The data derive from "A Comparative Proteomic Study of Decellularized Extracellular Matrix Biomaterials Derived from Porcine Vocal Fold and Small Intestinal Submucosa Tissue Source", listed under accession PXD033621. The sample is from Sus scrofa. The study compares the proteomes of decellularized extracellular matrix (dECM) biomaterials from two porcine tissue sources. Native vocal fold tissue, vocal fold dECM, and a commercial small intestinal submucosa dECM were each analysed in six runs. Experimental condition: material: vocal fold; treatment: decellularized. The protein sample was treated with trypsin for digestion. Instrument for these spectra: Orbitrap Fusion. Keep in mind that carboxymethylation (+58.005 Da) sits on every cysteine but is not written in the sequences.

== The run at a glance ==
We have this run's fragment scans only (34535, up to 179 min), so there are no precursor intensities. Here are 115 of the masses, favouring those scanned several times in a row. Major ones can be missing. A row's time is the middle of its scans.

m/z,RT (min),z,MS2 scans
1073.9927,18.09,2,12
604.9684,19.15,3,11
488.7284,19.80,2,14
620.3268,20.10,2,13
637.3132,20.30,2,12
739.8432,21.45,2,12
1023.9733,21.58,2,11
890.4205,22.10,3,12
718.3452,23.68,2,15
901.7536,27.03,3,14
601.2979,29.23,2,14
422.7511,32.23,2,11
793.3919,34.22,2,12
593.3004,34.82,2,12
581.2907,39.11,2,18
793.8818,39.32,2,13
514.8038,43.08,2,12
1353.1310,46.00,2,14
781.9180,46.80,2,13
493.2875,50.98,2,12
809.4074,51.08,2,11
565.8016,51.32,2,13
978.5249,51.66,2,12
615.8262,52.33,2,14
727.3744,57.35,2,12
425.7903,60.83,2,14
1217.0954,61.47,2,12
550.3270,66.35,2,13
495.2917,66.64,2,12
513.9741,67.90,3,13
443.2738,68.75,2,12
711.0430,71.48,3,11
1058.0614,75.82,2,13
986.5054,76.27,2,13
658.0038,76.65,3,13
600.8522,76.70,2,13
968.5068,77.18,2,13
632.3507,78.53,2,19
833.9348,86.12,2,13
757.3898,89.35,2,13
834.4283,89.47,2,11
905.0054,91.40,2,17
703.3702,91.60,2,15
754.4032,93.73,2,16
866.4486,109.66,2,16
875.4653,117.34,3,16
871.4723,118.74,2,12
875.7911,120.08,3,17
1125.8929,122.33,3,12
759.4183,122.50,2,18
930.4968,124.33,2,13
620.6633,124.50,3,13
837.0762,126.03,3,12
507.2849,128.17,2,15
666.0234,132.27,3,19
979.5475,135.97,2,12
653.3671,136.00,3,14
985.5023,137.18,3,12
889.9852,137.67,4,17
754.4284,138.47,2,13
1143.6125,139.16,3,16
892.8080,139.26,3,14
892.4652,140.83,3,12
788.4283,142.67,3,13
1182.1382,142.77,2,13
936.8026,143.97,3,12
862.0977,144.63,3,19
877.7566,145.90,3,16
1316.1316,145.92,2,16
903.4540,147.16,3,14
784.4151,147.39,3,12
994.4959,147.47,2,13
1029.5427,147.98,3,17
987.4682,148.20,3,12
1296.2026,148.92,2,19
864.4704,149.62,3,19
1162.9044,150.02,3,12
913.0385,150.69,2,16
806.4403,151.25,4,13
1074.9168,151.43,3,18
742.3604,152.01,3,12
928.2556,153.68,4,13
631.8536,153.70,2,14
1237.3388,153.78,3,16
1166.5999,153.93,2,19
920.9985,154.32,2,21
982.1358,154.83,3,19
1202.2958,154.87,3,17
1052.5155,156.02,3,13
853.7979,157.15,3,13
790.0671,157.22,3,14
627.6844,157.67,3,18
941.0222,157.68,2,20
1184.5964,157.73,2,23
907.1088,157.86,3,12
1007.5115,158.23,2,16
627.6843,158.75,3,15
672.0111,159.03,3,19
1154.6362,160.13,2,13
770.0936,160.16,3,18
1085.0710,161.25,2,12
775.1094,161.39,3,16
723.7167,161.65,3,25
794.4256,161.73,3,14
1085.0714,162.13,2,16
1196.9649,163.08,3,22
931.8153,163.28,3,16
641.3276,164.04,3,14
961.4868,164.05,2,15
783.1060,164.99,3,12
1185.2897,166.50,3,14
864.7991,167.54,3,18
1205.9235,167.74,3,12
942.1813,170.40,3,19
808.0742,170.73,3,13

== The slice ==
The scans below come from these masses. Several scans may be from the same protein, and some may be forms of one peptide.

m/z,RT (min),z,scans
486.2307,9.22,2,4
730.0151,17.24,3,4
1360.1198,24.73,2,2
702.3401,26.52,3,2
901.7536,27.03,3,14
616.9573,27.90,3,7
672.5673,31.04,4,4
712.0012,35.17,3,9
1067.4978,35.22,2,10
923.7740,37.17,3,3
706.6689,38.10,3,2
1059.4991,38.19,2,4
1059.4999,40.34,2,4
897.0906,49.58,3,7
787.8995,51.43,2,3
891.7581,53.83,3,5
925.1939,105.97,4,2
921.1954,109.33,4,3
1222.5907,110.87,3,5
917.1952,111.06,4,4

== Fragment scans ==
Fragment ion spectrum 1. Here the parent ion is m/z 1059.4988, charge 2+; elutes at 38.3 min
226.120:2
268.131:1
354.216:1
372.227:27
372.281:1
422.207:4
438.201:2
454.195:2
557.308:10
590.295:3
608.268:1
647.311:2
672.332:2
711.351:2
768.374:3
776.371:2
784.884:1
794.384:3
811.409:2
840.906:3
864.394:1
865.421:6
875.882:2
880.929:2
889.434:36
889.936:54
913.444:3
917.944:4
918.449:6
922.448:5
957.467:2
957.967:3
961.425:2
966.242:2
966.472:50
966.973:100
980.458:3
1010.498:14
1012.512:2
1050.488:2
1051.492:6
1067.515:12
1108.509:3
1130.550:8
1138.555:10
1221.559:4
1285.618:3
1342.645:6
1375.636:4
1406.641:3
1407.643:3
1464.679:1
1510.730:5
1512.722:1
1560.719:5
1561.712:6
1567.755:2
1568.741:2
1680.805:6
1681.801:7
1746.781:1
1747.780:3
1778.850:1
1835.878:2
Best candidate: GEPGPP[Oxidation]GPAGFAGPP[Oxidation]GADGQPGAK (medium, 75%); alternatively another sequence or form (very low, 25%)
Source protein: Collagen type I alpha 1 chain (COL1A1, A0A8D1NJM6), if the peptide is right
Annotated peaks:
ion	m/z
internal-QP	226.12
internal-GPP[Oxidation]	268.13
y4-H2O	354.22
y4	372.23
internal-PGPP[Oxidation]G	422.21
b5	438.20
internal-PP[Oxidation]GAD	454.20
y6	557.31
b7	608.27
y7	672.33
y19^2	840.91
y20-NH3^2	880.93
y20^2	889.43
y20^2 iso1	889.94
y10	913.44
y21^2	917.94
y21^2 iso1	918.45
y22-H2O^2	957.47
y22-NH3^2	957.97
y22^2	966.47
y22^2 iso1	966.97
b11	980.46
y11	1010.50
p-H2O^2	1050.49
b12	1051.49
y12	1067.52
b13	1108.51
y13	1138.56
y14	1285.62
y15	1342.65
b16	1375.64
y17	1510.73
b18	1561.71
y18	1567.76
y19	1680.81
y19 iso1	1681.80
b20	1746.78

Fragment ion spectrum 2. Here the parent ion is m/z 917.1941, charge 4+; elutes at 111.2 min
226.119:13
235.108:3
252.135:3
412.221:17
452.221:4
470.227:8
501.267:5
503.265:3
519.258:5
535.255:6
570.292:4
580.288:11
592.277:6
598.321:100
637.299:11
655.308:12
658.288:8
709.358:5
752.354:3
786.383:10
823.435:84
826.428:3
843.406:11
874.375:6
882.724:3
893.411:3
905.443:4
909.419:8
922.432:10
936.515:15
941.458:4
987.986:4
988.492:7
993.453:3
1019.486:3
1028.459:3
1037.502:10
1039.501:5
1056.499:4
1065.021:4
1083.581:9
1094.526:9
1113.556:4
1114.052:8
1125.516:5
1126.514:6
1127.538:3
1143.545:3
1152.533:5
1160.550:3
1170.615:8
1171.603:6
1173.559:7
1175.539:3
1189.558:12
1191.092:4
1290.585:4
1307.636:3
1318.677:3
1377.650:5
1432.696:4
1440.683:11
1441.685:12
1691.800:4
Best candidate: TGDAGPVGPP[Oxidation]GPPGPP[Oxidation]GPPGPPSGGFDFSFLPQPPQEK (very low, 20%); alternatively TGDAGPVGPP[Oxidation]GPP[Oxidation]GPPGPPGPPSGGFDFSFLPQPPQEK (very low, 15%); alternatively another sequence or form (medium, 65%)
Source protein: Collagen type I alpha 1 chain (COL1A1, A0A8D1NJM6), if the peptide is right
Annotated peaks for the first candidate:
ion	m/z
internal-PQ	226.12
internal-FS	235.11
internal-GPP	252.14
y7^2	412.22
y4	501.27
internal-PP[Oxidation]GPPG	519.26
y5	598.32
b8-H2O	637.30
b8	655.31
y6-NH3	709.36
b9	752.35
y7	823.44
b11	922.43
y8	936.52
y18^2	987.99
y18^2 iso1	988.49
b12	1019.49
y20-NH3^2	1056.50
y20^2	1065.02
y9	1083.58
y21^2	1113.56
y21^2 iso1	1114.05
y10	1170.62
b14	1173.56
y23-H2O^2	1189.56
y12	1432.70
b17	1440.68
b17 iso1	1441.69
b20	1691.80

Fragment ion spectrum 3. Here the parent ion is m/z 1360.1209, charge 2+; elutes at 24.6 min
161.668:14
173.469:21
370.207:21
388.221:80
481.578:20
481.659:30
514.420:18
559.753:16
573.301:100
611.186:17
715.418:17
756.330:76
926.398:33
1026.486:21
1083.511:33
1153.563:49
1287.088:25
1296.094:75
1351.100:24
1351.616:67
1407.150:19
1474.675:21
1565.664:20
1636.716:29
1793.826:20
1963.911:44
Best candidate: GAP[Oxidation]GDRGEP[Oxidation]GPP[Oxidation]GPAGFAGPP[Oxidation]GADGQP[Oxidation]GAK (very low, 35%); alternatively another sequence or form (medium, 65%)
Source protein: Collagen type I alpha 1 chain (COL1A1, A0A8D1NJM6), if the peptide is right
Annotated peaks:
ion	m/z
y4-H2O	370.21
y4	388.22
y6	573.30
b8	756.33
b10	926.40
y11	1026.49
y12	1083.51
y25^2	1153.56
b29^2	1287.09
y28^2	1296.09
p-H2O^2	1351.10
p-NH3^2	1351.62
b18	1636.72
y20	1793.83
y22	1963.91

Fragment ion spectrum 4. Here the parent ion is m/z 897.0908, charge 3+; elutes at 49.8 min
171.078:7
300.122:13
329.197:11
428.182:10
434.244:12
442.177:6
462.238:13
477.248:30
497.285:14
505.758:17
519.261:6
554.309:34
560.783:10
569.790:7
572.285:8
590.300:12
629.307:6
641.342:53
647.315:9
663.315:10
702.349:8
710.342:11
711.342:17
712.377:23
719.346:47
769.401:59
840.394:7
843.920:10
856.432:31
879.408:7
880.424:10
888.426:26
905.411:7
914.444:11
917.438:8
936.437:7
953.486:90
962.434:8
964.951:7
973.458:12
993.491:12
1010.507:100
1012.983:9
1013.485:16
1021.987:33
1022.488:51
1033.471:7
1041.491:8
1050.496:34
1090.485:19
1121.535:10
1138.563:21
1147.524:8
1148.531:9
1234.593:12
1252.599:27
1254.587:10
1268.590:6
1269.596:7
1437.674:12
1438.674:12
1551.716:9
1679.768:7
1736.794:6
Best candidate: GFSGLQGPP[Oxidation]GPPGSP[Oxidation]GEQGPSGASGPAGPR (medium, 70%); alternatively another sequence or form (very low, 30%)
Source protein: Collagen type I alpha 1 chain (COL1A1, A0A8D1NJM6), if the peptide is right
Annotated peaks:
ion	m/z
internal-P[Oxidation]G	171.08
internal-P[Oxidation]GE	300.12
y3	329.20
internal-P[Oxidation]GEQ	428.18
a5	434.24
b5	462.24
y11^2	477.25
y5	497.29
y12^2	505.76
internal-PP[Oxidation]GPPG	519.26
y6	554.31
y13-H2O^2	560.78
y13^2	569.79
b6-H2O	572.29
b6	590.30
b7-H2O	629.31
y7	641.34
b7	647.32
y16-H2O^2	710.34
y8	712.38
y16^2	719.35
y9	769.40
b9-NH3	840.39
y10	856.43
y20-H2O^2	879.41
y20^2	888.43
b10	914.44
y11	953.49
y22-NH3^2	964.95
y22^2	973.46
b11-H2O	993.49
y12	1010.51
y23-H2O^2	1012.98
y23-NH3^2	1013.49
y23^2	1021.99
y23^2 iso1	1022.49
y24-H2O^2	1041.49
y24^2	1050.50
y13-NH3	1121.54
y13	1138.56
b13-NH3	1148.53
b14-H2O	1234.59
b14	1252.60
y16	1437.67
y16 iso1	1438.67
b17	1551.72
b18	1679.77
b19	1736.79

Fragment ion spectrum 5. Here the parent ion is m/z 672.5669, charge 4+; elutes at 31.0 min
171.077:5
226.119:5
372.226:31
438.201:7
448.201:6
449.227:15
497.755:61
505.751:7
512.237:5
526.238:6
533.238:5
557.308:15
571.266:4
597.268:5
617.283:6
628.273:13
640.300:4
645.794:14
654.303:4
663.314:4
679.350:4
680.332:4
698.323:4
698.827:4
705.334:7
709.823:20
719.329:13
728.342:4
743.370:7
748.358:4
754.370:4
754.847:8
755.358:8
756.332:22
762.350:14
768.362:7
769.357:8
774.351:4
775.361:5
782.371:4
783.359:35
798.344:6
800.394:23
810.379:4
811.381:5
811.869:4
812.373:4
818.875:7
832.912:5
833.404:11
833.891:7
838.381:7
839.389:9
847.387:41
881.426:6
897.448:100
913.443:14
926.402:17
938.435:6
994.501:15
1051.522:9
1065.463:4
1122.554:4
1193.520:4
Best candidate: GAP[Oxidation]GDRGEP[Oxidation]GPP[Oxidation]GPAGFAGPPGADGQPGAK (very low, 30%); alternatively another sequence or form (medium, 70%)
Source protein: Collagen type I alpha 1 chain (COL1A1, A0A8D1NJM6), if the peptide is right
Annotated peaks:
ion	m/z
internal-P[Oxidation]G	171.08
internal-QP	226.12
y4	372.23
internal-P[Oxidation]GPP[Oxidation]G	438.20
y10^2	449.23
y11^2	497.76
y6	557.31
b13^2	597.27
internal-P[Oxidation]GDRGE	628.27
b14^2	645.79
b16^2	709.82
y8	743.37
b8	756.33
b17-H2O^2	774.35
b17^2	783.36
y9	800.39
b18^2	818.88
y19^2	832.91
b19-H2O^2	838.38
b19^2	847.39
y10	897.45
b10	926.40
y11	994.50
y12	1051.52
y13	1122.55
b13	1193.52

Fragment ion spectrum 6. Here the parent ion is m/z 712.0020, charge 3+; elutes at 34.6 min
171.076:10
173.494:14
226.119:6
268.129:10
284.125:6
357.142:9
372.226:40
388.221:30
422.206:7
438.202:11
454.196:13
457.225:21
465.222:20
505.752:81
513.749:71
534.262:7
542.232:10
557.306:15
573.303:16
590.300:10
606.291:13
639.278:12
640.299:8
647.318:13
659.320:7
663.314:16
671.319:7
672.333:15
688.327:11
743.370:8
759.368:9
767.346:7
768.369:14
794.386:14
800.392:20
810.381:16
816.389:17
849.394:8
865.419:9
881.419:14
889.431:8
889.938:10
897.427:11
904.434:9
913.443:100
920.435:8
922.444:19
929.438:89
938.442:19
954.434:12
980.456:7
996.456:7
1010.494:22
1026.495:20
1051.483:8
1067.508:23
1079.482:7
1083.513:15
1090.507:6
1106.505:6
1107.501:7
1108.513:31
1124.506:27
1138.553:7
Best candidate: GEP[Oxidation]GPP[Oxidation]GPAGFAGPP[Oxidation]GADGQPGAK (low, 55%); alternatively GEP[Oxidation]GPP[Oxidation]GPAGFAGPPGADGQP[Oxidation]GAK (very low, 5%); alternatively another sequence or form (low, 40%)
Source protein: Collagen type I alpha 1 chain (COL1A1, A0A8D1NJM6), if the peptide is right
Annotated peaks for the first candidate:
ion	m/z
internal-GPA	226.12
internal-P[Oxidation]GP	268.13
b4	357.14
y4	372.23
internal-P[Oxidation]GPP[Oxidation]G	438.20
b5	454.20
y10^2	457.23
y11^2	505.75
y12^2	534.26
y6	557.31
y15-NH3^2	663.31
y7	672.33
y8	743.37
y9	800.39
y20^2	889.43
y20^2 iso1	889.94
y10	913.44
y11	1010.49
y12	1067.51
b13-H2O	1106.51
b13-H2O iso1	1107.50
b13	1124.51
y13	1138.55

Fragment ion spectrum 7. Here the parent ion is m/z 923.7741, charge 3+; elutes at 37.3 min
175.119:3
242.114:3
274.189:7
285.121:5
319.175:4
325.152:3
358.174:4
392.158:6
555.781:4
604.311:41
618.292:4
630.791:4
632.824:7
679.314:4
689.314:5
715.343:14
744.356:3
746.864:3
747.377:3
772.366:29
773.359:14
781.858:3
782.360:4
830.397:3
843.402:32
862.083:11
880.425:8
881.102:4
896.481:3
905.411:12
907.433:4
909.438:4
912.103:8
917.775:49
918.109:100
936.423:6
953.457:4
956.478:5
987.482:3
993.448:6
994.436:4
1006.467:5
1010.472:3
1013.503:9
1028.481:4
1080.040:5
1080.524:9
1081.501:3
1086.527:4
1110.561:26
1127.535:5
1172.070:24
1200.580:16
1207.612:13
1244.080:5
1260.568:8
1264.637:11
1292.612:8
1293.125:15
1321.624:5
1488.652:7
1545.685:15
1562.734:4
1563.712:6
Best candidate: QGPSGPSGERGPP[Oxidation]GPMGPPGLAGPP[Oxidation]GESGR (medium, 70%); alternatively another sequence or form (very low, 30%)
Source protein: Collagen type I alpha 1 chain (COL1A1, A0A8D1NJM6), if the peptide is right
Annotated peaks:
ion	m/z
y1	175.12
internal-GPS	242.11
y3	319.18
internal-GPP[Oxidation]G	325.15
y7^2	358.17
y12^2	555.78
y13^2	604.31
y6	618.29
b14-NH3^2	630.79
y14^2	632.82
b15-NH3^2	679.31
y7	715.34
b16-H2O^2	744.36
y16^2	746.86
y8	772.37
b17-NH3^2	773.36
b17^2	781.86
b17^2 iso1	782.36
b18^2	830.40
y9	843.40
y28^3	862.08
y19^2	880.43
b20^2	907.43
p-H2O^3	917.78
p-NH3^3	918.11
b10-NH3	936.42
b10	953.46
y10	956.48
b11-NH3	993.45
b11	1010.47
y11	1013.50
y23^2	1080.04
y12	1110.56
y25^2	1172.07
y26^2	1200.58
y13	1207.61
y27^2	1244.08
b14-NH3	1260.57
y14	1264.64
y28^2	1292.61
y28^2 iso1	1293.13
b16-NH3	1488.65
b17-NH3	1545.69
b17	1562.73

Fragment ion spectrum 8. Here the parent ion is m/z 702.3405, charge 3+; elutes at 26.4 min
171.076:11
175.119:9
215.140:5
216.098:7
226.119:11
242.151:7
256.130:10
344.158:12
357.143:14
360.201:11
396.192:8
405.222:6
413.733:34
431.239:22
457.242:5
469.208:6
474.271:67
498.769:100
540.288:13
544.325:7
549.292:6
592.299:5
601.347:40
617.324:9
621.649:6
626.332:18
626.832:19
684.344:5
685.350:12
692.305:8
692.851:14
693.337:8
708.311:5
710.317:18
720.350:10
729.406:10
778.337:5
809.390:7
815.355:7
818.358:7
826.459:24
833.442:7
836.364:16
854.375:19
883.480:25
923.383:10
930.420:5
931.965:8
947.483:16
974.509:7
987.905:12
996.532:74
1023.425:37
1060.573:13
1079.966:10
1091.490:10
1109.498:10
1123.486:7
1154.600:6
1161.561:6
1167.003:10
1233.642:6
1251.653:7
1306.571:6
Best candidate: GSP[Oxidation]GADGPAGAPGTP[Oxidation]GPQGIAGQR (very low, 35%); alternatively another sequence or form (medium, 65%)
Source protein: Collagen type I alpha 1 chain (COL1A1, A0A8D1NJM6), if the peptide is right
Annotated peaks:
ion	m/z
internal-P[Oxidation]G	171.08
y1	175.12
internal-PQ	226.12
internal-GIA	242.15
internal-PGT	256.13
internal-P[Oxidation]GAD	357.14
y3	360.20
internal-P[Oxidation]GPQ	396.19
y8-NH3^2	405.22
y8^2	413.73
y4	431.24
y10^2	498.77
y11-H2O^2	540.29
y5	544.33
y11^2	549.29
y6	601.35
y13-H2O^2	617.32
y13^2	626.33
y13^2 iso1	626.83
y7	729.41
y8	826.46
b11-H2O	836.36
b11	854.38
y9	883.48
y10	996.53
b14-H2O	1091.49
b14	1109.50
y12	1154.60
y13-H2O	1233.64
y13	1251.65

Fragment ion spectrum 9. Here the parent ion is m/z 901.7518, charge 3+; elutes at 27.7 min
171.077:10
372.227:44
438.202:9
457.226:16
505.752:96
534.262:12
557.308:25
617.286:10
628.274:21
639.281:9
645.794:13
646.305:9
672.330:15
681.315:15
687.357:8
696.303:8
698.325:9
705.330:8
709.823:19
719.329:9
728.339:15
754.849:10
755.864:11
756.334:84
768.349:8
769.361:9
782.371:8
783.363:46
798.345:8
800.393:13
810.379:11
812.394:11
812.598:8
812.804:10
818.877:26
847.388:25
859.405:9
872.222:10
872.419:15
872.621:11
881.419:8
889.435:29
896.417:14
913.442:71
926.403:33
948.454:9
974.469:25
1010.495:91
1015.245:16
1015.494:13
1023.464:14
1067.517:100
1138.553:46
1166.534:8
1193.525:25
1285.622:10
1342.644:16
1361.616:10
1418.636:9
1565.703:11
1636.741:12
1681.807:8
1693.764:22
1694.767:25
Best candidate: GAP[Oxidation]GDRGEP[Oxidation]GPP[Oxidation]GPAGFAGPP[Oxidation]GADGQPGAK (medium, 65%); alternatively another sequence or form (very low, 35%)
Source protein: Collagen type I alpha 1 chain (COL1A1, A0A8D1NJM6), if the peptide is right
Annotated peaks:
ion	m/z
internal-P[Oxidation]G	171.08
y4	372.23
internal-P[Oxidation]GPP[Oxidation]G	438.20
y10^2	457.23
y11^2	505.75
y12^2	534.26
y6	557.31
internal-P[Oxidation]GDRGE	628.27
b14^2	645.79
y7	672.33
b15^2	681.32
b16^2	709.82
a8	728.34
b8	756.33
b17^2	783.36
y9	800.39
b18^2	818.88
b19^2	847.39
y20^2	889.44
y10-NH3	896.42
y10	913.44
b10	926.40
y22^2	974.47
y11	1010.50
b11	1023.46
y12	1067.52
y13	1138.55
b13	1193.53
y14	1285.62
y15	1342.64
b15	1361.62
b16	1418.64
b17	1565.70
b18	1636.74
b19	1693.76
b19 iso1	1694.77

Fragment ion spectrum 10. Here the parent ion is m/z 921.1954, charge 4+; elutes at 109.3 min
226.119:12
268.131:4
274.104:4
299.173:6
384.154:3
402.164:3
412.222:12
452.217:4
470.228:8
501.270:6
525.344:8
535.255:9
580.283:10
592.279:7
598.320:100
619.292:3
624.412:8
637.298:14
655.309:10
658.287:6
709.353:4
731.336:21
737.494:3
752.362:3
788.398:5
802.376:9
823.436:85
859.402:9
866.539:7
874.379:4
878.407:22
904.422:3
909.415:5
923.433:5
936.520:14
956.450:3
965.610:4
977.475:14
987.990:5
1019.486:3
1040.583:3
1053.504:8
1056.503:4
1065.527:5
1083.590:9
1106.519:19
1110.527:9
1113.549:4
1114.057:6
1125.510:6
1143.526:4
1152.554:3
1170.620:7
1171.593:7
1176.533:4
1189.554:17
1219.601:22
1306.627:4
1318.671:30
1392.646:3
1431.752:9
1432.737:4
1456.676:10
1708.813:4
Best candidate: TGDAGPVGPP[Oxidation]GPP[Oxidation]GPP[Oxidation]GPPGPPSGGFDFSFLPQPPQEK (low, 40%); alternatively another sequence or form (low, 60%)
Source protein: Collagen type I alpha 1 chain (COL1A1, A0A8D1NJM6), if the peptide is right
Annotated peaks:
ion	m/z
internal-PQ	226.12
internal-GPP[Oxidation]	268.13
b3	274.10
b5-H2O	384.15
b5	402.16
y7^2	412.22
internal-PPQE	452.22
y4	501.27
internal-PP[Oxidation]GPP[Oxidation]G	535.26
y5	598.32
b8-H2O	637.30
b8	655.31
y6-NH3	709.35
b9	752.36
y7	823.44
b11-H2O	904.42
y8	936.52
y18^2	987.99
b12	1019.49
y9	1083.59
y21^2	1113.55
y21^2 iso1	1114.06
y10	1170.62
b14	1189.55
b17	1456.68

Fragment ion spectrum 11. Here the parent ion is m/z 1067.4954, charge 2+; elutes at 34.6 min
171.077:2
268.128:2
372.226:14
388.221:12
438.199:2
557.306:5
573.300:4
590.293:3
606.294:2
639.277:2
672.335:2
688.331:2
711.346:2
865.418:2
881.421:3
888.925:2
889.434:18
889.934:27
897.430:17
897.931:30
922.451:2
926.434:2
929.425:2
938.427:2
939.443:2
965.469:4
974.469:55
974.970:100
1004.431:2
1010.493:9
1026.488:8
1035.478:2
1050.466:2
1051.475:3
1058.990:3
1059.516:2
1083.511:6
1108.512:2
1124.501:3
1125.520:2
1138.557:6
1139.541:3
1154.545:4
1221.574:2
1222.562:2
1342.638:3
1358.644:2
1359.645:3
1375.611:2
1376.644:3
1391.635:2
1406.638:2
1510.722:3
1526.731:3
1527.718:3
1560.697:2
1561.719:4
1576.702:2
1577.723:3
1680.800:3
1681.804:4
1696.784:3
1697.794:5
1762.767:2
Best candidate: GEPGPP[Oxidation]GPAGFAGPP[Oxidation]GADGQP[Oxidation]GAK (low, 55%); alternatively GEP[Oxidation]GPPGPAGFAGPP[Oxidation]GADGQP[Oxidation]GAK (very low, 10%); alternatively GEPGPP[Oxidation]GPAGFAGP[Oxidation]P[Oxidation]GADGQPGAK (very low, 5%); alternatively another sequence or form (very low, 30%)
Source protein: Collagen type I alpha 1 chain (COL1A1, A0A8D1NJM6), if the peptide is right
Annotated peaks for the first candidate:
ion	m/z
internal-GPP[Oxidation]	268.13
y4	388.22
b5	438.20
y6	573.30
y7	688.33
y20-NH3^2	888.93
y20^2	897.43
y20^2 iso1	897.93
y10	929.43
y22-H2O^2	965.47
y22^2	974.47
y22^2 iso1	974.97
y11	1026.49
b12	1051.48
p-NH3^2	1058.99
y12	1083.51
b13	1108.51
y13	1154.55
y15	1358.64
y15 iso1	1359.65
y17	1526.73
b18	1561.72
y19	1696.78
y19 iso1	1697.79

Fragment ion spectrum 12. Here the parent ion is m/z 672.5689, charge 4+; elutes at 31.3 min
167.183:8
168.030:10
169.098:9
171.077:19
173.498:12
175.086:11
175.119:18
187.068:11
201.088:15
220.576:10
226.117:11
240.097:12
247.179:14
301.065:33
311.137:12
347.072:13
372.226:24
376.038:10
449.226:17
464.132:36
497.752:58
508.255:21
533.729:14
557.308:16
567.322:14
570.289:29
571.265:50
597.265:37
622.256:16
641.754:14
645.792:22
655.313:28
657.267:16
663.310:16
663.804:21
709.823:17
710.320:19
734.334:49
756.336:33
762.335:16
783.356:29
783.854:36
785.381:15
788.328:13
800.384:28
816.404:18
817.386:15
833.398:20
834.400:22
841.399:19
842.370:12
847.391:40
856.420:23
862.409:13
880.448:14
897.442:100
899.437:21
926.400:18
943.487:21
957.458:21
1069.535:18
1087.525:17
Best candidate: GAP[Oxidation]GDRGEP[Oxidation]GPP[Oxidation]GPAGFAGPPGADGQPGAK (very low, 35%); alternatively another sequence or form (medium, 65%)
Source protein: Collagen type I alpha 1 chain (COL1A1, A0A8D1NJM6), if the peptide is right
Annotated peaks:
ion	m/z
y4	372.23
y10^2	449.23
y11^2	497.75
y6	557.31
b13^2	597.27
b14^2	645.79
y7-NH3	655.31
b16^2	709.82
b16^2 iso1	710.32
b8	756.34
b17^2	783.36
b17^2 iso1	783.85
y9	800.38
b19^2	847.39
y10	897.44
b10	926.40
y22-H2O^2	957.46

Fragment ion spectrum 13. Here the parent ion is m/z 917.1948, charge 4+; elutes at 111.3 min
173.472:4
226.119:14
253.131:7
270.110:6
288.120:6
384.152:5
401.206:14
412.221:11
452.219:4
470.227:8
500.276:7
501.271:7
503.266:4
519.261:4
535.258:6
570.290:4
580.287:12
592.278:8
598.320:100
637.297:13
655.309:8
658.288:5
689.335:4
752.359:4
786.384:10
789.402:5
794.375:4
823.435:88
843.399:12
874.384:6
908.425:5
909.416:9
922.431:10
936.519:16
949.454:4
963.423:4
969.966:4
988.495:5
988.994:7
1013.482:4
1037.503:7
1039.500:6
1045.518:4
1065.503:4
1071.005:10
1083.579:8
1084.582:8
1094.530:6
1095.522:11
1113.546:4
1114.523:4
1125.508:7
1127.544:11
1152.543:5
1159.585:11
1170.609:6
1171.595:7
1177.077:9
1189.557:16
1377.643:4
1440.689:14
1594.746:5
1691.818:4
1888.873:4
Best candidate: TGDAGPVGPP[Oxidation]GPP[Oxidation]GPPGPPGPPSGGFDFSFLPQPPQEK (very low, 35%); alternatively another sequence or form (medium, 65%)
Source protein: Collagen type I alpha 1 chain (COL1A1, A0A8D1NJM6), if the peptide is right
Annotated peaks:
ion	m/z
internal-PQ	226.12
b5-H2O	384.15
y7^2	412.22
internal-PPQE	452.22
y4	501.27
internal-PPGPPG	503.27
internal-PP[Oxidation]GPPG	519.26
internal-PP[Oxidation]GPP[Oxidation]G	535.26
y5	598.32
b8-H2O	637.30
b8	655.31
b9	752.36
y7	823.44
b11	922.43
y8	936.52
y9	1083.58
y9 iso1	1084.58
y21^2	1113.55
b13-H2O	1114.52
y10	1170.61
b14	1189.56
b17	1440.69
b20	1691.82

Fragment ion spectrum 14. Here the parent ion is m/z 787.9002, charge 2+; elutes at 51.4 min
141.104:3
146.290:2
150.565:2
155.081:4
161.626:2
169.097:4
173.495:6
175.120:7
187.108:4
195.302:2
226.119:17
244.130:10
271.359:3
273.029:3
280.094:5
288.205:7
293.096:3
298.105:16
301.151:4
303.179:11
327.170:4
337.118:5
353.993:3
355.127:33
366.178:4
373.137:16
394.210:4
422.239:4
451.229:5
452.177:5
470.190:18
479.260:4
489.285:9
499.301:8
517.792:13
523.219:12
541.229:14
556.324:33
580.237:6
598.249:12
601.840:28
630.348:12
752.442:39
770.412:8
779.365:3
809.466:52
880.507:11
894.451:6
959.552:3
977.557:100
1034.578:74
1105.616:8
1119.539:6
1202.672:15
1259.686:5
Best candidate: [Formyl]-GETGPAGPAGPVGPVGAR (medium, 70%); alternatively GET[Formyl]GPAGPAGPVGPVGAR (very low, 15%); alternatively another sequence or form (very low, 15%)
Source protein: Collagen type I alpha 1 chain (COL1A1, A0A8D1NJM6)
Annotated peaks for the first candidate:
ion	m/z
internal-PA-CO	141.10
internal-GP	155.08
internal-PA	169.10
y1	175.12
internal-GPA	226.12
b3-H2O	298.11
y3	303.18
internal-TGPA	327.17
b4-H2O	355.13
b4	373.14
internal-PAGPA	394.21
internal-PAGPV	422.24
internal-PAGPAG	451.23
b5-H2O	452.18
b5	470.19
internal-PAGPVG	479.26
y11^2	489.29
y5	499.30
y12^2	517.79
b6-H2O	523.22
b6	541.23
y6	556.32
b7-H2O	580.24
b7	598.25
y14^2	601.84
y15^2	630.35
y8	752.44
y9	809.47
y10	880.51
y11	977.56
y12	1034.58
y13	1105.62
y14	1202.67
y15	1259.69

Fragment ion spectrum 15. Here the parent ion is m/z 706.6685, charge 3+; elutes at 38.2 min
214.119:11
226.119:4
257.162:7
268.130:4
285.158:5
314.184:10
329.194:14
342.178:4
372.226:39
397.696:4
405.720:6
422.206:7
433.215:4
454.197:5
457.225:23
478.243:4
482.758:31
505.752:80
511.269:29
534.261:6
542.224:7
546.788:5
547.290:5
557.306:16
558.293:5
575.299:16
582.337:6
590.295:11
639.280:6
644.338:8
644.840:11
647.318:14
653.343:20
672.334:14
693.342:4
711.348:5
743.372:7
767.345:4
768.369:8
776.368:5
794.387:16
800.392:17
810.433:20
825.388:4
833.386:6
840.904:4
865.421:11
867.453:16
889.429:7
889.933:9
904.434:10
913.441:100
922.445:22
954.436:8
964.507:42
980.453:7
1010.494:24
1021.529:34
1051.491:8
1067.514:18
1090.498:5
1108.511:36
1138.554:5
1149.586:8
Best candidate: GEPGPP[Oxidation]GPAGFAGPP[Oxidation]GADGQPGAK (low, 50%); alternatively GEP[Oxidation]GPPGPAGFAGPP[Oxidation]GADGQPGAK (very low, 10%); alternatively another sequence or form (low, 40%)
Source protein: Collagen type I alpha 1 chain (COL1A1, A0A8D1NJM6), if the peptide is right
Annotated peaks for the first candidate:
ion	m/z
internal-QP	226.12
y3-H2O	257.16
internal-GPP[Oxidation]	268.13
y4	372.23
internal-PGPP[Oxidation]G	422.21
internal-PP[Oxidation]GAD	454.20
y10^2	457.23
y11^2	505.75
y12^2	534.26
internal-P[Oxidation]GADGQ	542.22
y6	557.31
y7	672.33
y8	743.37
b9	776.37
y9	800.39
b10	833.39
y19^2	840.90
y20^2	889.43
y20^2 iso1	889.93
y10	913.44
b11	980.45
y11	1010.49
b12	1051.49
y12	1067.51
b13-H2O	1090.50
b13	1108.51
y13	1138.55

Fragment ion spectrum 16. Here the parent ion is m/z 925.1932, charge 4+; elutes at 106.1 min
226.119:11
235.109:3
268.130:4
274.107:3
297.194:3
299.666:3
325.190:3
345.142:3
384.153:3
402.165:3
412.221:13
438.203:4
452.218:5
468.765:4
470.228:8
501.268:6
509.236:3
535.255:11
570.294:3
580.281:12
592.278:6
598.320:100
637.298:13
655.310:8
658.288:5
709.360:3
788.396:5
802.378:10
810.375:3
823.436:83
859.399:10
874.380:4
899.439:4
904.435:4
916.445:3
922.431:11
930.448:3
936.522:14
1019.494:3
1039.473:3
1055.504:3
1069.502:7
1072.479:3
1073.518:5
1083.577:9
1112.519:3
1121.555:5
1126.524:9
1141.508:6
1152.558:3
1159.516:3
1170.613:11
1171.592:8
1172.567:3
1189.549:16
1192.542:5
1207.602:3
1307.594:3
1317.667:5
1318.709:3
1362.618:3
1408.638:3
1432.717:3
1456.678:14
Best candidate: TGDAGPVGPP[Oxidation]GPP[Oxidation]GP[Oxidation]PGP[Oxidation]PGPPSGGFDFSFLPQPPQEK (very low, 10%); alternatively TGDAGPVGP[Oxidation]PGPP[Oxidation]GPP[Oxidation]GP[Oxidation]PGPPSGGFDFSFLPQPPQEK (very low, 10%); alternatively TGDAGPVGP[Oxidation]PGPP[Oxidation]GP[Oxidation]PGPP[Oxidation]GPPSGGFDFSFLPQPPQEK (very low, 10%); alternatively another sequence or form (medium, 70%)
Source protein: Collagen type I alpha 1 chain (COL1A1, A0A8D1NJM6), if the peptide is right
Annotated peaks for the first candidate:
ion	m/z
internal-PQ	226.12
internal-FS	235.11
internal-GPP[Oxidation]	268.13
b3	274.11
y5^2	299.67
internal-AGPV	325.19
b4	345.14
b5-H2O	384.15
b5	402.17
y7^2	412.22
internal-P[Oxidation]GPP[Oxidation]G	438.20
internal-PPQE	452.22
y8^2	468.77
y4	501.27
internal-PP[Oxidation]GPP[Oxidation]G	535.26
b7-H2O	580.28
y5	598.32
b8-H2O	637.30
b8	655.31
y6-NH3	709.36
y7	823.44
b11-H2O	904.44
b11	922.43
y17-H2O^2	930.45
y8	936.52
b12	1019.49
y9	1083.58
y21^2	1121.56
y10	1170.61
b14	1189.55
y12	1432.72
b17	1456.68

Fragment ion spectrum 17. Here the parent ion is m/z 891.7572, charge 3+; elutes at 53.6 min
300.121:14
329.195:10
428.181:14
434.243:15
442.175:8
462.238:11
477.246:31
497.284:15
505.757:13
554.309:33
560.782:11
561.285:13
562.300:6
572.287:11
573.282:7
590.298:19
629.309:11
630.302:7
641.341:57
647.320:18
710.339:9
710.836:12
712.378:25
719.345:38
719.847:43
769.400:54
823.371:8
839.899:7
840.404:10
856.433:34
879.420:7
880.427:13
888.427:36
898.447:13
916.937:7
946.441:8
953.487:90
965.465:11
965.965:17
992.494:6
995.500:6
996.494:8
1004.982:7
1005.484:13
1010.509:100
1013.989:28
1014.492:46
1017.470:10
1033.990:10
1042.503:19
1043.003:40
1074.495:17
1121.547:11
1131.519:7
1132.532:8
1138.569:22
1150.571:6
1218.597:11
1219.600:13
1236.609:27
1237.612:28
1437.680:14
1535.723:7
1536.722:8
Best candidate: GFSGLQGPPGPPGSP[Oxidation]GEQGPSGASGPAGPR (medium, 70%); alternatively another sequence or form (very low, 30%)
Source protein: Collagen type I alpha 1 chain (COL1A1, A0A8D1NJM6), if the peptide is right
Annotated peaks:
ion	m/z
internal-P[Oxidation]GE	300.12
y3	329.20
internal-P[Oxidation]GEQ	428.18
a5	434.24
b5	462.24
y11^2	477.25
y5	497.28
y12^2	505.76
y6	554.31
y13-H2O^2	560.78
y13-H2O^2 iso1	561.29
a6	562.30
b6-H2O	572.29
b6	590.30
b7-H2O	629.31
y7	641.34
b7	647.32
y16-H2O^2	710.34
y16-NH3^2	710.84
y8	712.38
y16^2	719.35
y16^2 iso1	719.85
y9	769.40
y19^2	839.90
y19^2 iso1	840.40
y10	856.43
y20-H2O^2	879.42
y20^2	888.43
b10	898.45
y21^2	916.94
y11	953.49
y22^2	965.47
y22^2 iso1	965.97
y12-H2O	992.49
b11	995.50
y23-H2O^2	1004.98
y23-NH3^2	1005.48
y12	1010.51
y23^2	1013.99
y23^2 iso1	1014.49
y24-NH3^2	1033.99
y24^2	1042.50
y24^2 iso1	1043.00
y13-NH3	1121.55
y13	1138.57
b14-H2O	1218.60
b14-H2O iso1	1219.60
b14	1236.61
b14 iso1	1237.61
y16	1437.68
b17	1535.72
b17 iso1	1536.72

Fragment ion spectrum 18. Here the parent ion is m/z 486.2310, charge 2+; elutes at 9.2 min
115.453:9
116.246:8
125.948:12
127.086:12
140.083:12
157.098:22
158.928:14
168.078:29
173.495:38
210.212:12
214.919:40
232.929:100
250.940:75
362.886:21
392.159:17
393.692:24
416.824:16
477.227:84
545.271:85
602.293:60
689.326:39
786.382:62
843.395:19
Best candidate: QGPSGPSGER (high, 99%)
Source protein: Collagen type I alpha 1 chain (COL1A1, A0A8D1NJM6)
Annotated peaks:
ion	m/z
b2-H2O	168.08
y8^2	393.69
p-H2O^2	477.23
y5	545.27
y6	602.29
y7	689.33
y8	786.38
y9	843.40

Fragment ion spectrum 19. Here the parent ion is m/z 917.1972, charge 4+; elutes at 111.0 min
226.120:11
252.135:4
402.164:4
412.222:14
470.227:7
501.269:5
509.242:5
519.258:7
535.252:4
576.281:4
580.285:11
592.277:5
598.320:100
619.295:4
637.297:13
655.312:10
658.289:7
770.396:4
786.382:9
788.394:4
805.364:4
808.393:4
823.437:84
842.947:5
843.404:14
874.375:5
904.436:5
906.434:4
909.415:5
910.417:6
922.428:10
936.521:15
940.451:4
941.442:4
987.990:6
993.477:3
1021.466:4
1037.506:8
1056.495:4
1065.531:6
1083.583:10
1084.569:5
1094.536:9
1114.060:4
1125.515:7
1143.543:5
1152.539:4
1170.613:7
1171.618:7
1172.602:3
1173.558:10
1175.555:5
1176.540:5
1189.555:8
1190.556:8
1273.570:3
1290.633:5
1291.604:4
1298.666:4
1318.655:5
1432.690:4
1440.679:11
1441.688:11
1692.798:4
Best candidate: TGDAGPVGPP[Oxidation]GPP[Oxidation]GPPGPPGPPSGGFDFSFLPQPPQEK (very low, 10%); alternatively TGDAGPVGPP[Oxidation]GPPGPP[Oxidation]GPPGPPSGGFDFSFLPQPPQEK (very low, 10%); alternatively TGDAGPVGPPGPP[Oxidation]GPP[Oxidation]GPPGPPSGGFDFSFLPQPPQEK (very low, 10%); alternatively another sequence or form (medium, 70%)
Source protein: Collagen type I alpha 1 chain (COL1A1, A0A8D1NJM6), if the peptide is right
Annotated peaks for the first candidate:
ion	m/z
internal-PQ	226.12
internal-GPP	252.14
b5	402.16
y7^2	412.22
y4	501.27
internal-PP[Oxidation]GPPG	519.26
internal-PP[Oxidation]GPP[Oxidation]G	535.25
y5	598.32
b8-H2O	637.30
b8	655.31
y7	823.44
b11	922.43
y8	936.52
y18^2	987.99
y9	1083.58
y10	1170.61
y10 iso1	1171.62
b14	1189.56
b14 iso1	1190.56
b17	1440.68
b17 iso1	1441.69

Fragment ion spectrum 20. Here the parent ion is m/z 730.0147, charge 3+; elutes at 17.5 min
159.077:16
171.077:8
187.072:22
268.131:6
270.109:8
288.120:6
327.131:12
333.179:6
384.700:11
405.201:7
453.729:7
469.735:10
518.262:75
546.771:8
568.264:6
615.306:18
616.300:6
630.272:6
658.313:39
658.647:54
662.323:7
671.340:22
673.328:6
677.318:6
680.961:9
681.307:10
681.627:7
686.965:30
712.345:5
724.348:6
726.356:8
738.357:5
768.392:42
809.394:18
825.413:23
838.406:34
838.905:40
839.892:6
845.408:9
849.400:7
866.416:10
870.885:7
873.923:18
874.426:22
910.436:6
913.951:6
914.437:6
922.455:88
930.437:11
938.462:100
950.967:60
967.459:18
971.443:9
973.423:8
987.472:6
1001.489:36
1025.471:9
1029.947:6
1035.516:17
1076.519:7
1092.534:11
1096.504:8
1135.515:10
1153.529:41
Best candidate: GETGPAGRP[Oxidation]GEAGPP[Oxidation]GPP[Oxidation]GPAGEK (medium, 65%); alternatively another sequence or form (very low, 35%)
Source protein: Collagen type I alpha 1 chain (COL1A1, A0A8D1NJM6), if the peptide is right
Annotated peaks:
ion	m/z
a2	159.08
internal-P[Oxidation]G	171.08
b2	187.07
internal-GPP[Oxidation]	268.13
b3-H2O	270.11
b3	288.12
b4-H2O	327.13
y3	333.18
y8^2	384.70
y10^2	469.74
y11^2	518.26
y12^2	546.77
b13-H2O^2	568.26
y7	671.34
p-NH3^3	724.35
b8	726.36
y8	768.39
y9	825.41
y18^2	838.41
y18^2 iso1	838.91
y19^2	873.92
y19^2 iso1	874.43
y20-NH3^2	913.95
y20^2	922.46
y10	938.46
y21^2	950.97
y22^2	1001.49
b11	1025.47
y11	1035.52
y12	1092.53
b12	1096.50
b13-H2O	1135.52
b13	1153.53

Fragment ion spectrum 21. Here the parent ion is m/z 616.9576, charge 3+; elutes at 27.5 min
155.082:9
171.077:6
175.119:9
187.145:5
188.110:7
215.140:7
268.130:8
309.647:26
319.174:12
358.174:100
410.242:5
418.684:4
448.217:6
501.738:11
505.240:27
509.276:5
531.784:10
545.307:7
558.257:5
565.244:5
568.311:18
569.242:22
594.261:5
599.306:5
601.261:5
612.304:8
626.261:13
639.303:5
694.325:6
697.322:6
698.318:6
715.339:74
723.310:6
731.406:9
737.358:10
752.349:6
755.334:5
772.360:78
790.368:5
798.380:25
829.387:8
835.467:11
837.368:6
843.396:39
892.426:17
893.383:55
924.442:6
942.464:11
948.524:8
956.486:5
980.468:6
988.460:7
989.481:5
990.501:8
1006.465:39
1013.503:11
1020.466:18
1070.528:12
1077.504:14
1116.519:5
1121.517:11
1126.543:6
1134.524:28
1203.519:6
Best candidate: GPP[Oxidation]GPM[Oxidation]GPP[Oxidation]GLAGPP[Oxidation]GESGR (low, 40%); alternatively GPP[Oxidation]GP[Oxidation]MGPP[Oxidation]GLAGPP[Oxidation]GESGR (very low, 20%); alternatively GP[Oxidation]P[Oxidation]GPMGPP[Oxidation]GLAGPP[Oxidation]GESGR (very low, 5%); alternatively another sequence or form (very low, 35%)
Source protein: Collagen type I alpha 1 chain (COL1A1, A0A8D1NJM6), if the peptide is right
Annotated peaks for the first candidate:
ion	m/z
b2	155.08
internal-P[Oxidation]G	171.08
y1	175.12
b3	268.13
y6^2	309.65
y3	319.17
y7^2	358.17
y4	448.22
y5	505.24
internal-PP[Oxidation]GLAG	509.28
b6	569.24
y6-NH3	601.26
y13^2	612.30
b7	626.26
y7-H2O	697.32
y7-NH3	698.32
y7	715.34
b8	723.31
y8-NH3	755.33
y8	772.36
b10-CH4SO	829.39
y9	843.40
b10	893.38
b11-CH4SO	942.46
y10	956.49
b11-H2O	988.46
b11	1006.47
y11	1013.50
b13-CH4SO	1070.53
b12	1077.50
b13-H2O	1116.52
y12	1126.54
b13	1134.52

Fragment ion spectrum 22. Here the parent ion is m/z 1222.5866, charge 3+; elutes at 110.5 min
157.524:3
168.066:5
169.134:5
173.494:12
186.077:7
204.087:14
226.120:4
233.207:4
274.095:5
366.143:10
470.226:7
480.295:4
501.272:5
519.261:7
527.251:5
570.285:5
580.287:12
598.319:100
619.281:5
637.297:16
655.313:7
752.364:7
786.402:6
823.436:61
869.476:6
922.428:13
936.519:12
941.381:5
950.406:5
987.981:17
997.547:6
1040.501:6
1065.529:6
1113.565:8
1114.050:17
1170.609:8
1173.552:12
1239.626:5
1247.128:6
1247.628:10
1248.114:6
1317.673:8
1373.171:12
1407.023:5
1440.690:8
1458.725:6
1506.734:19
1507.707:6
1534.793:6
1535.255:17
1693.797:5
Best candidate: TGDAGPVGPP[Oxidation]GPPGPP[Oxidation]GPPGPPSGGFDFSFLPQPPQEK (very low, 30%); alternatively another sequence or form (medium, 70%)
Source protein: Collagen type I alpha 1 chain (COL1A1, A0A8D1NJM6), if the peptide is right
Annotated peaks:
ion	m/z
internal-PQ	226.12
y4	501.27
internal-PP[Oxidation]GPPG	519.26
y5	598.32
b8-H2O	637.30
b8	655.31
b9	752.36
y7	823.44
b11	922.43
y8	936.52
y18^2	987.98
y21^2	1113.57
y10	1170.61
b14	1173.55
y24^2	1247.13
y24^2 iso1	1247.63
y11	1317.67
b17	1440.69
y15	1693.80

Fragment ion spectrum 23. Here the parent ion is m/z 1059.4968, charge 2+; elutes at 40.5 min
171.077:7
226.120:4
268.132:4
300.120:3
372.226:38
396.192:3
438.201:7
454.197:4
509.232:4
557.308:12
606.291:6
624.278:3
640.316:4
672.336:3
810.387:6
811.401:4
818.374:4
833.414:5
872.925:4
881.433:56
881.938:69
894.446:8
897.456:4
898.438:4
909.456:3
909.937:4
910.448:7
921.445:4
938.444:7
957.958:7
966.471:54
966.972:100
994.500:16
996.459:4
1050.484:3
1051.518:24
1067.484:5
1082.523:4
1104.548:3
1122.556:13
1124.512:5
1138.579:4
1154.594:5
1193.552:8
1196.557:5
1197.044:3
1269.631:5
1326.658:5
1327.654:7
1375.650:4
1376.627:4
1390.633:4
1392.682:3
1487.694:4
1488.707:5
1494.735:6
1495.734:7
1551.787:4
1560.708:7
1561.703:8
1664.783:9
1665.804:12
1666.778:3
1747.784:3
Best candidate: GEP[Oxidation]GPP[Oxidation]GPAGFAGPPGADGQPGAK (medium, 75%); alternatively another sequence or form (very low, 25%)
Source protein: Collagen type I alpha 1 chain (COL1A1, A0A8D1NJM6), if the peptide is right
Annotated peaks:
ion	m/z
internal-P[Oxidation]G	171.08
internal-QP	226.12
internal-P[Oxidation]GP	268.13
b3	300.12
y4	372.23
internal-P[Oxidation]GPAG	396.19
internal-P[Oxidation]GPP[Oxidation]G	438.20
b5	454.20
y6	557.31
b7	624.28
y7	672.34
y20-NH3^2	872.93
y20^2	881.43
y20^2 iso1	881.94
y10	897.46
y21^2	909.94
y22-NH3^2	957.96
y22^2	966.47
y22^2 iso1	966.97
y11	994.50
b11	996.46
p-H2O^2	1050.48
y12	1051.52
b12	1067.48
y13-H2O	1104.55
y13	1122.56
b13	1124.51
y14	1269.63
y15	1326.66
y15 iso1	1327.65
b16	1375.65
y17	1494.74
y17 iso1	1495.73
y18	1551.79
b18	1561.70
y19	1664.78

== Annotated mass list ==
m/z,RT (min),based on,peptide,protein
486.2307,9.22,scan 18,QGPSGPSGER,COL1A1
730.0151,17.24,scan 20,GETGPAGRP[Oxidation]GEAGPP[Oxidation]GPP[Oxidation]GPAGEK (uncertain),"COL1A1, if the peptide is right"
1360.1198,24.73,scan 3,GAP[Oxidation]GDRGEP[Oxidation]GPP[Oxidation]GPAGFAGPP[Oxidation]GADGQP[Oxidation]GAK (only a guess),"COL1A1, if the peptide is right"
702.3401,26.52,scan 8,GSP[Oxidation]GADGPAGAPGTP[Oxidation]GPQGIAGQR (only a guess),"COL1A1, if the peptide is right"
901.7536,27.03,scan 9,GAP[Oxidation]GDRGEP[Oxidation]GPP[Oxidation]GPAGFAGPP[Oxidation]GADGQPGAK (uncertain),"COL1A1, if the peptide is right"
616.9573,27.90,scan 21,GPP[Oxidation]GPM[Oxidation]GPP[Oxidation]GLAGPP[Oxidation]GESGR (only a guess),"COL1A1, if the peptide is right"
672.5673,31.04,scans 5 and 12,GAP[Oxidation]GDRGEP[Oxidation]GPP[Oxidation]GPAGFAGPPGADGQPGAK (only a guess),"COL1A1, if the peptide is right"
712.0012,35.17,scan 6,GEP[Oxidation]GPP[Oxidation]GPAGFAGPP[Oxidation]GADGQPGAK (uncertain),"COL1A1, if the peptide is right"
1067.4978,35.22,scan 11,GEPGPP[Oxidation]GPAGFAGPP[Oxidation]GADGQP[Oxidation]GAK (uncertain),"COL1A1, if the peptide is right"
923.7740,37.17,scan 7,QGPSGPSGERGPP[Oxidation]GPMGPPGLAGPP[Oxidation]GESGR (uncertain),"COL1A1, if the peptide is right"
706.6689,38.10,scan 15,GEPGPP[Oxidation]GPAGFAGPP[Oxidation]GADGQPGAK (uncertain),"COL1A1, if the peptide is right"
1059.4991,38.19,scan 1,GEPGPP[Oxidation]GPAGFAGPP[Oxidation]GADGQPGAK (uncertain),"COL1A1, if the peptide is right"
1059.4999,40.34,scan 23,GEP[Oxidation]GPP[Oxidation]GPAGFAGPPGADGQPGAK (uncertain),"COL1A1, if the peptide is right"
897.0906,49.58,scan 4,GFSGLQGPP[Oxidation]GPPGSP[Oxidation]GEQGPSGASGPAGPR (uncertain),"COL1A1, if the peptide is right"
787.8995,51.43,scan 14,[Formyl]-GETGPAGPAGPVGPVGAR (site uncertain),COL1A1
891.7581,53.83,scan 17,GFSGLQGPPGPPGSP[Oxidation]GEQGPSGASGPAGPR (uncertain),"COL1A1, if the peptide is right"
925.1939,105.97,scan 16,TGDAGPVGPP[Oxidation]GPP[Oxidation]GP[Oxidation]PGP[Oxidation]PGPPSGGFDFSFLPQPPQEK (only a guess),"COL1A1, if the peptide is right"
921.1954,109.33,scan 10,TGDAGPVGPP[Oxidation]GPP[Oxidation]GPP[Oxidation]GPPGPPSGGFDFSFLPQPPQEK (only a guess),"COL1A1, if the peptide is right"
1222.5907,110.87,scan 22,TGDAGPVGPP[Oxidation]GPPGPP[Oxidation]GPPGPPSGGFDFSFLPQPPQEK (only a guess),"COL1A1, if the peptide is right"
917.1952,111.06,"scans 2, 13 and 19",TGDAGPVGPP[Oxidation]GPP[Oxidation]GPPGPPGPPSGGFDFSFLPQPPQEK (only a guess),"COL1A1, if the peptide is right"

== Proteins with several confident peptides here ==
- Scans 14 and 18: 2 peptides of Collagen type I alpha 1 chain (COL1A1, A0A8D1NJM6). These scans cover residues 987-996 and 1069-1086 of its 1486 residues. Scans 1, 2, 3, 4, 5, 6, 7, 8, 9, 10, 11, 12, 13, 15, 16, 17, 19, 20, 21, 22 and 23 may belong here too.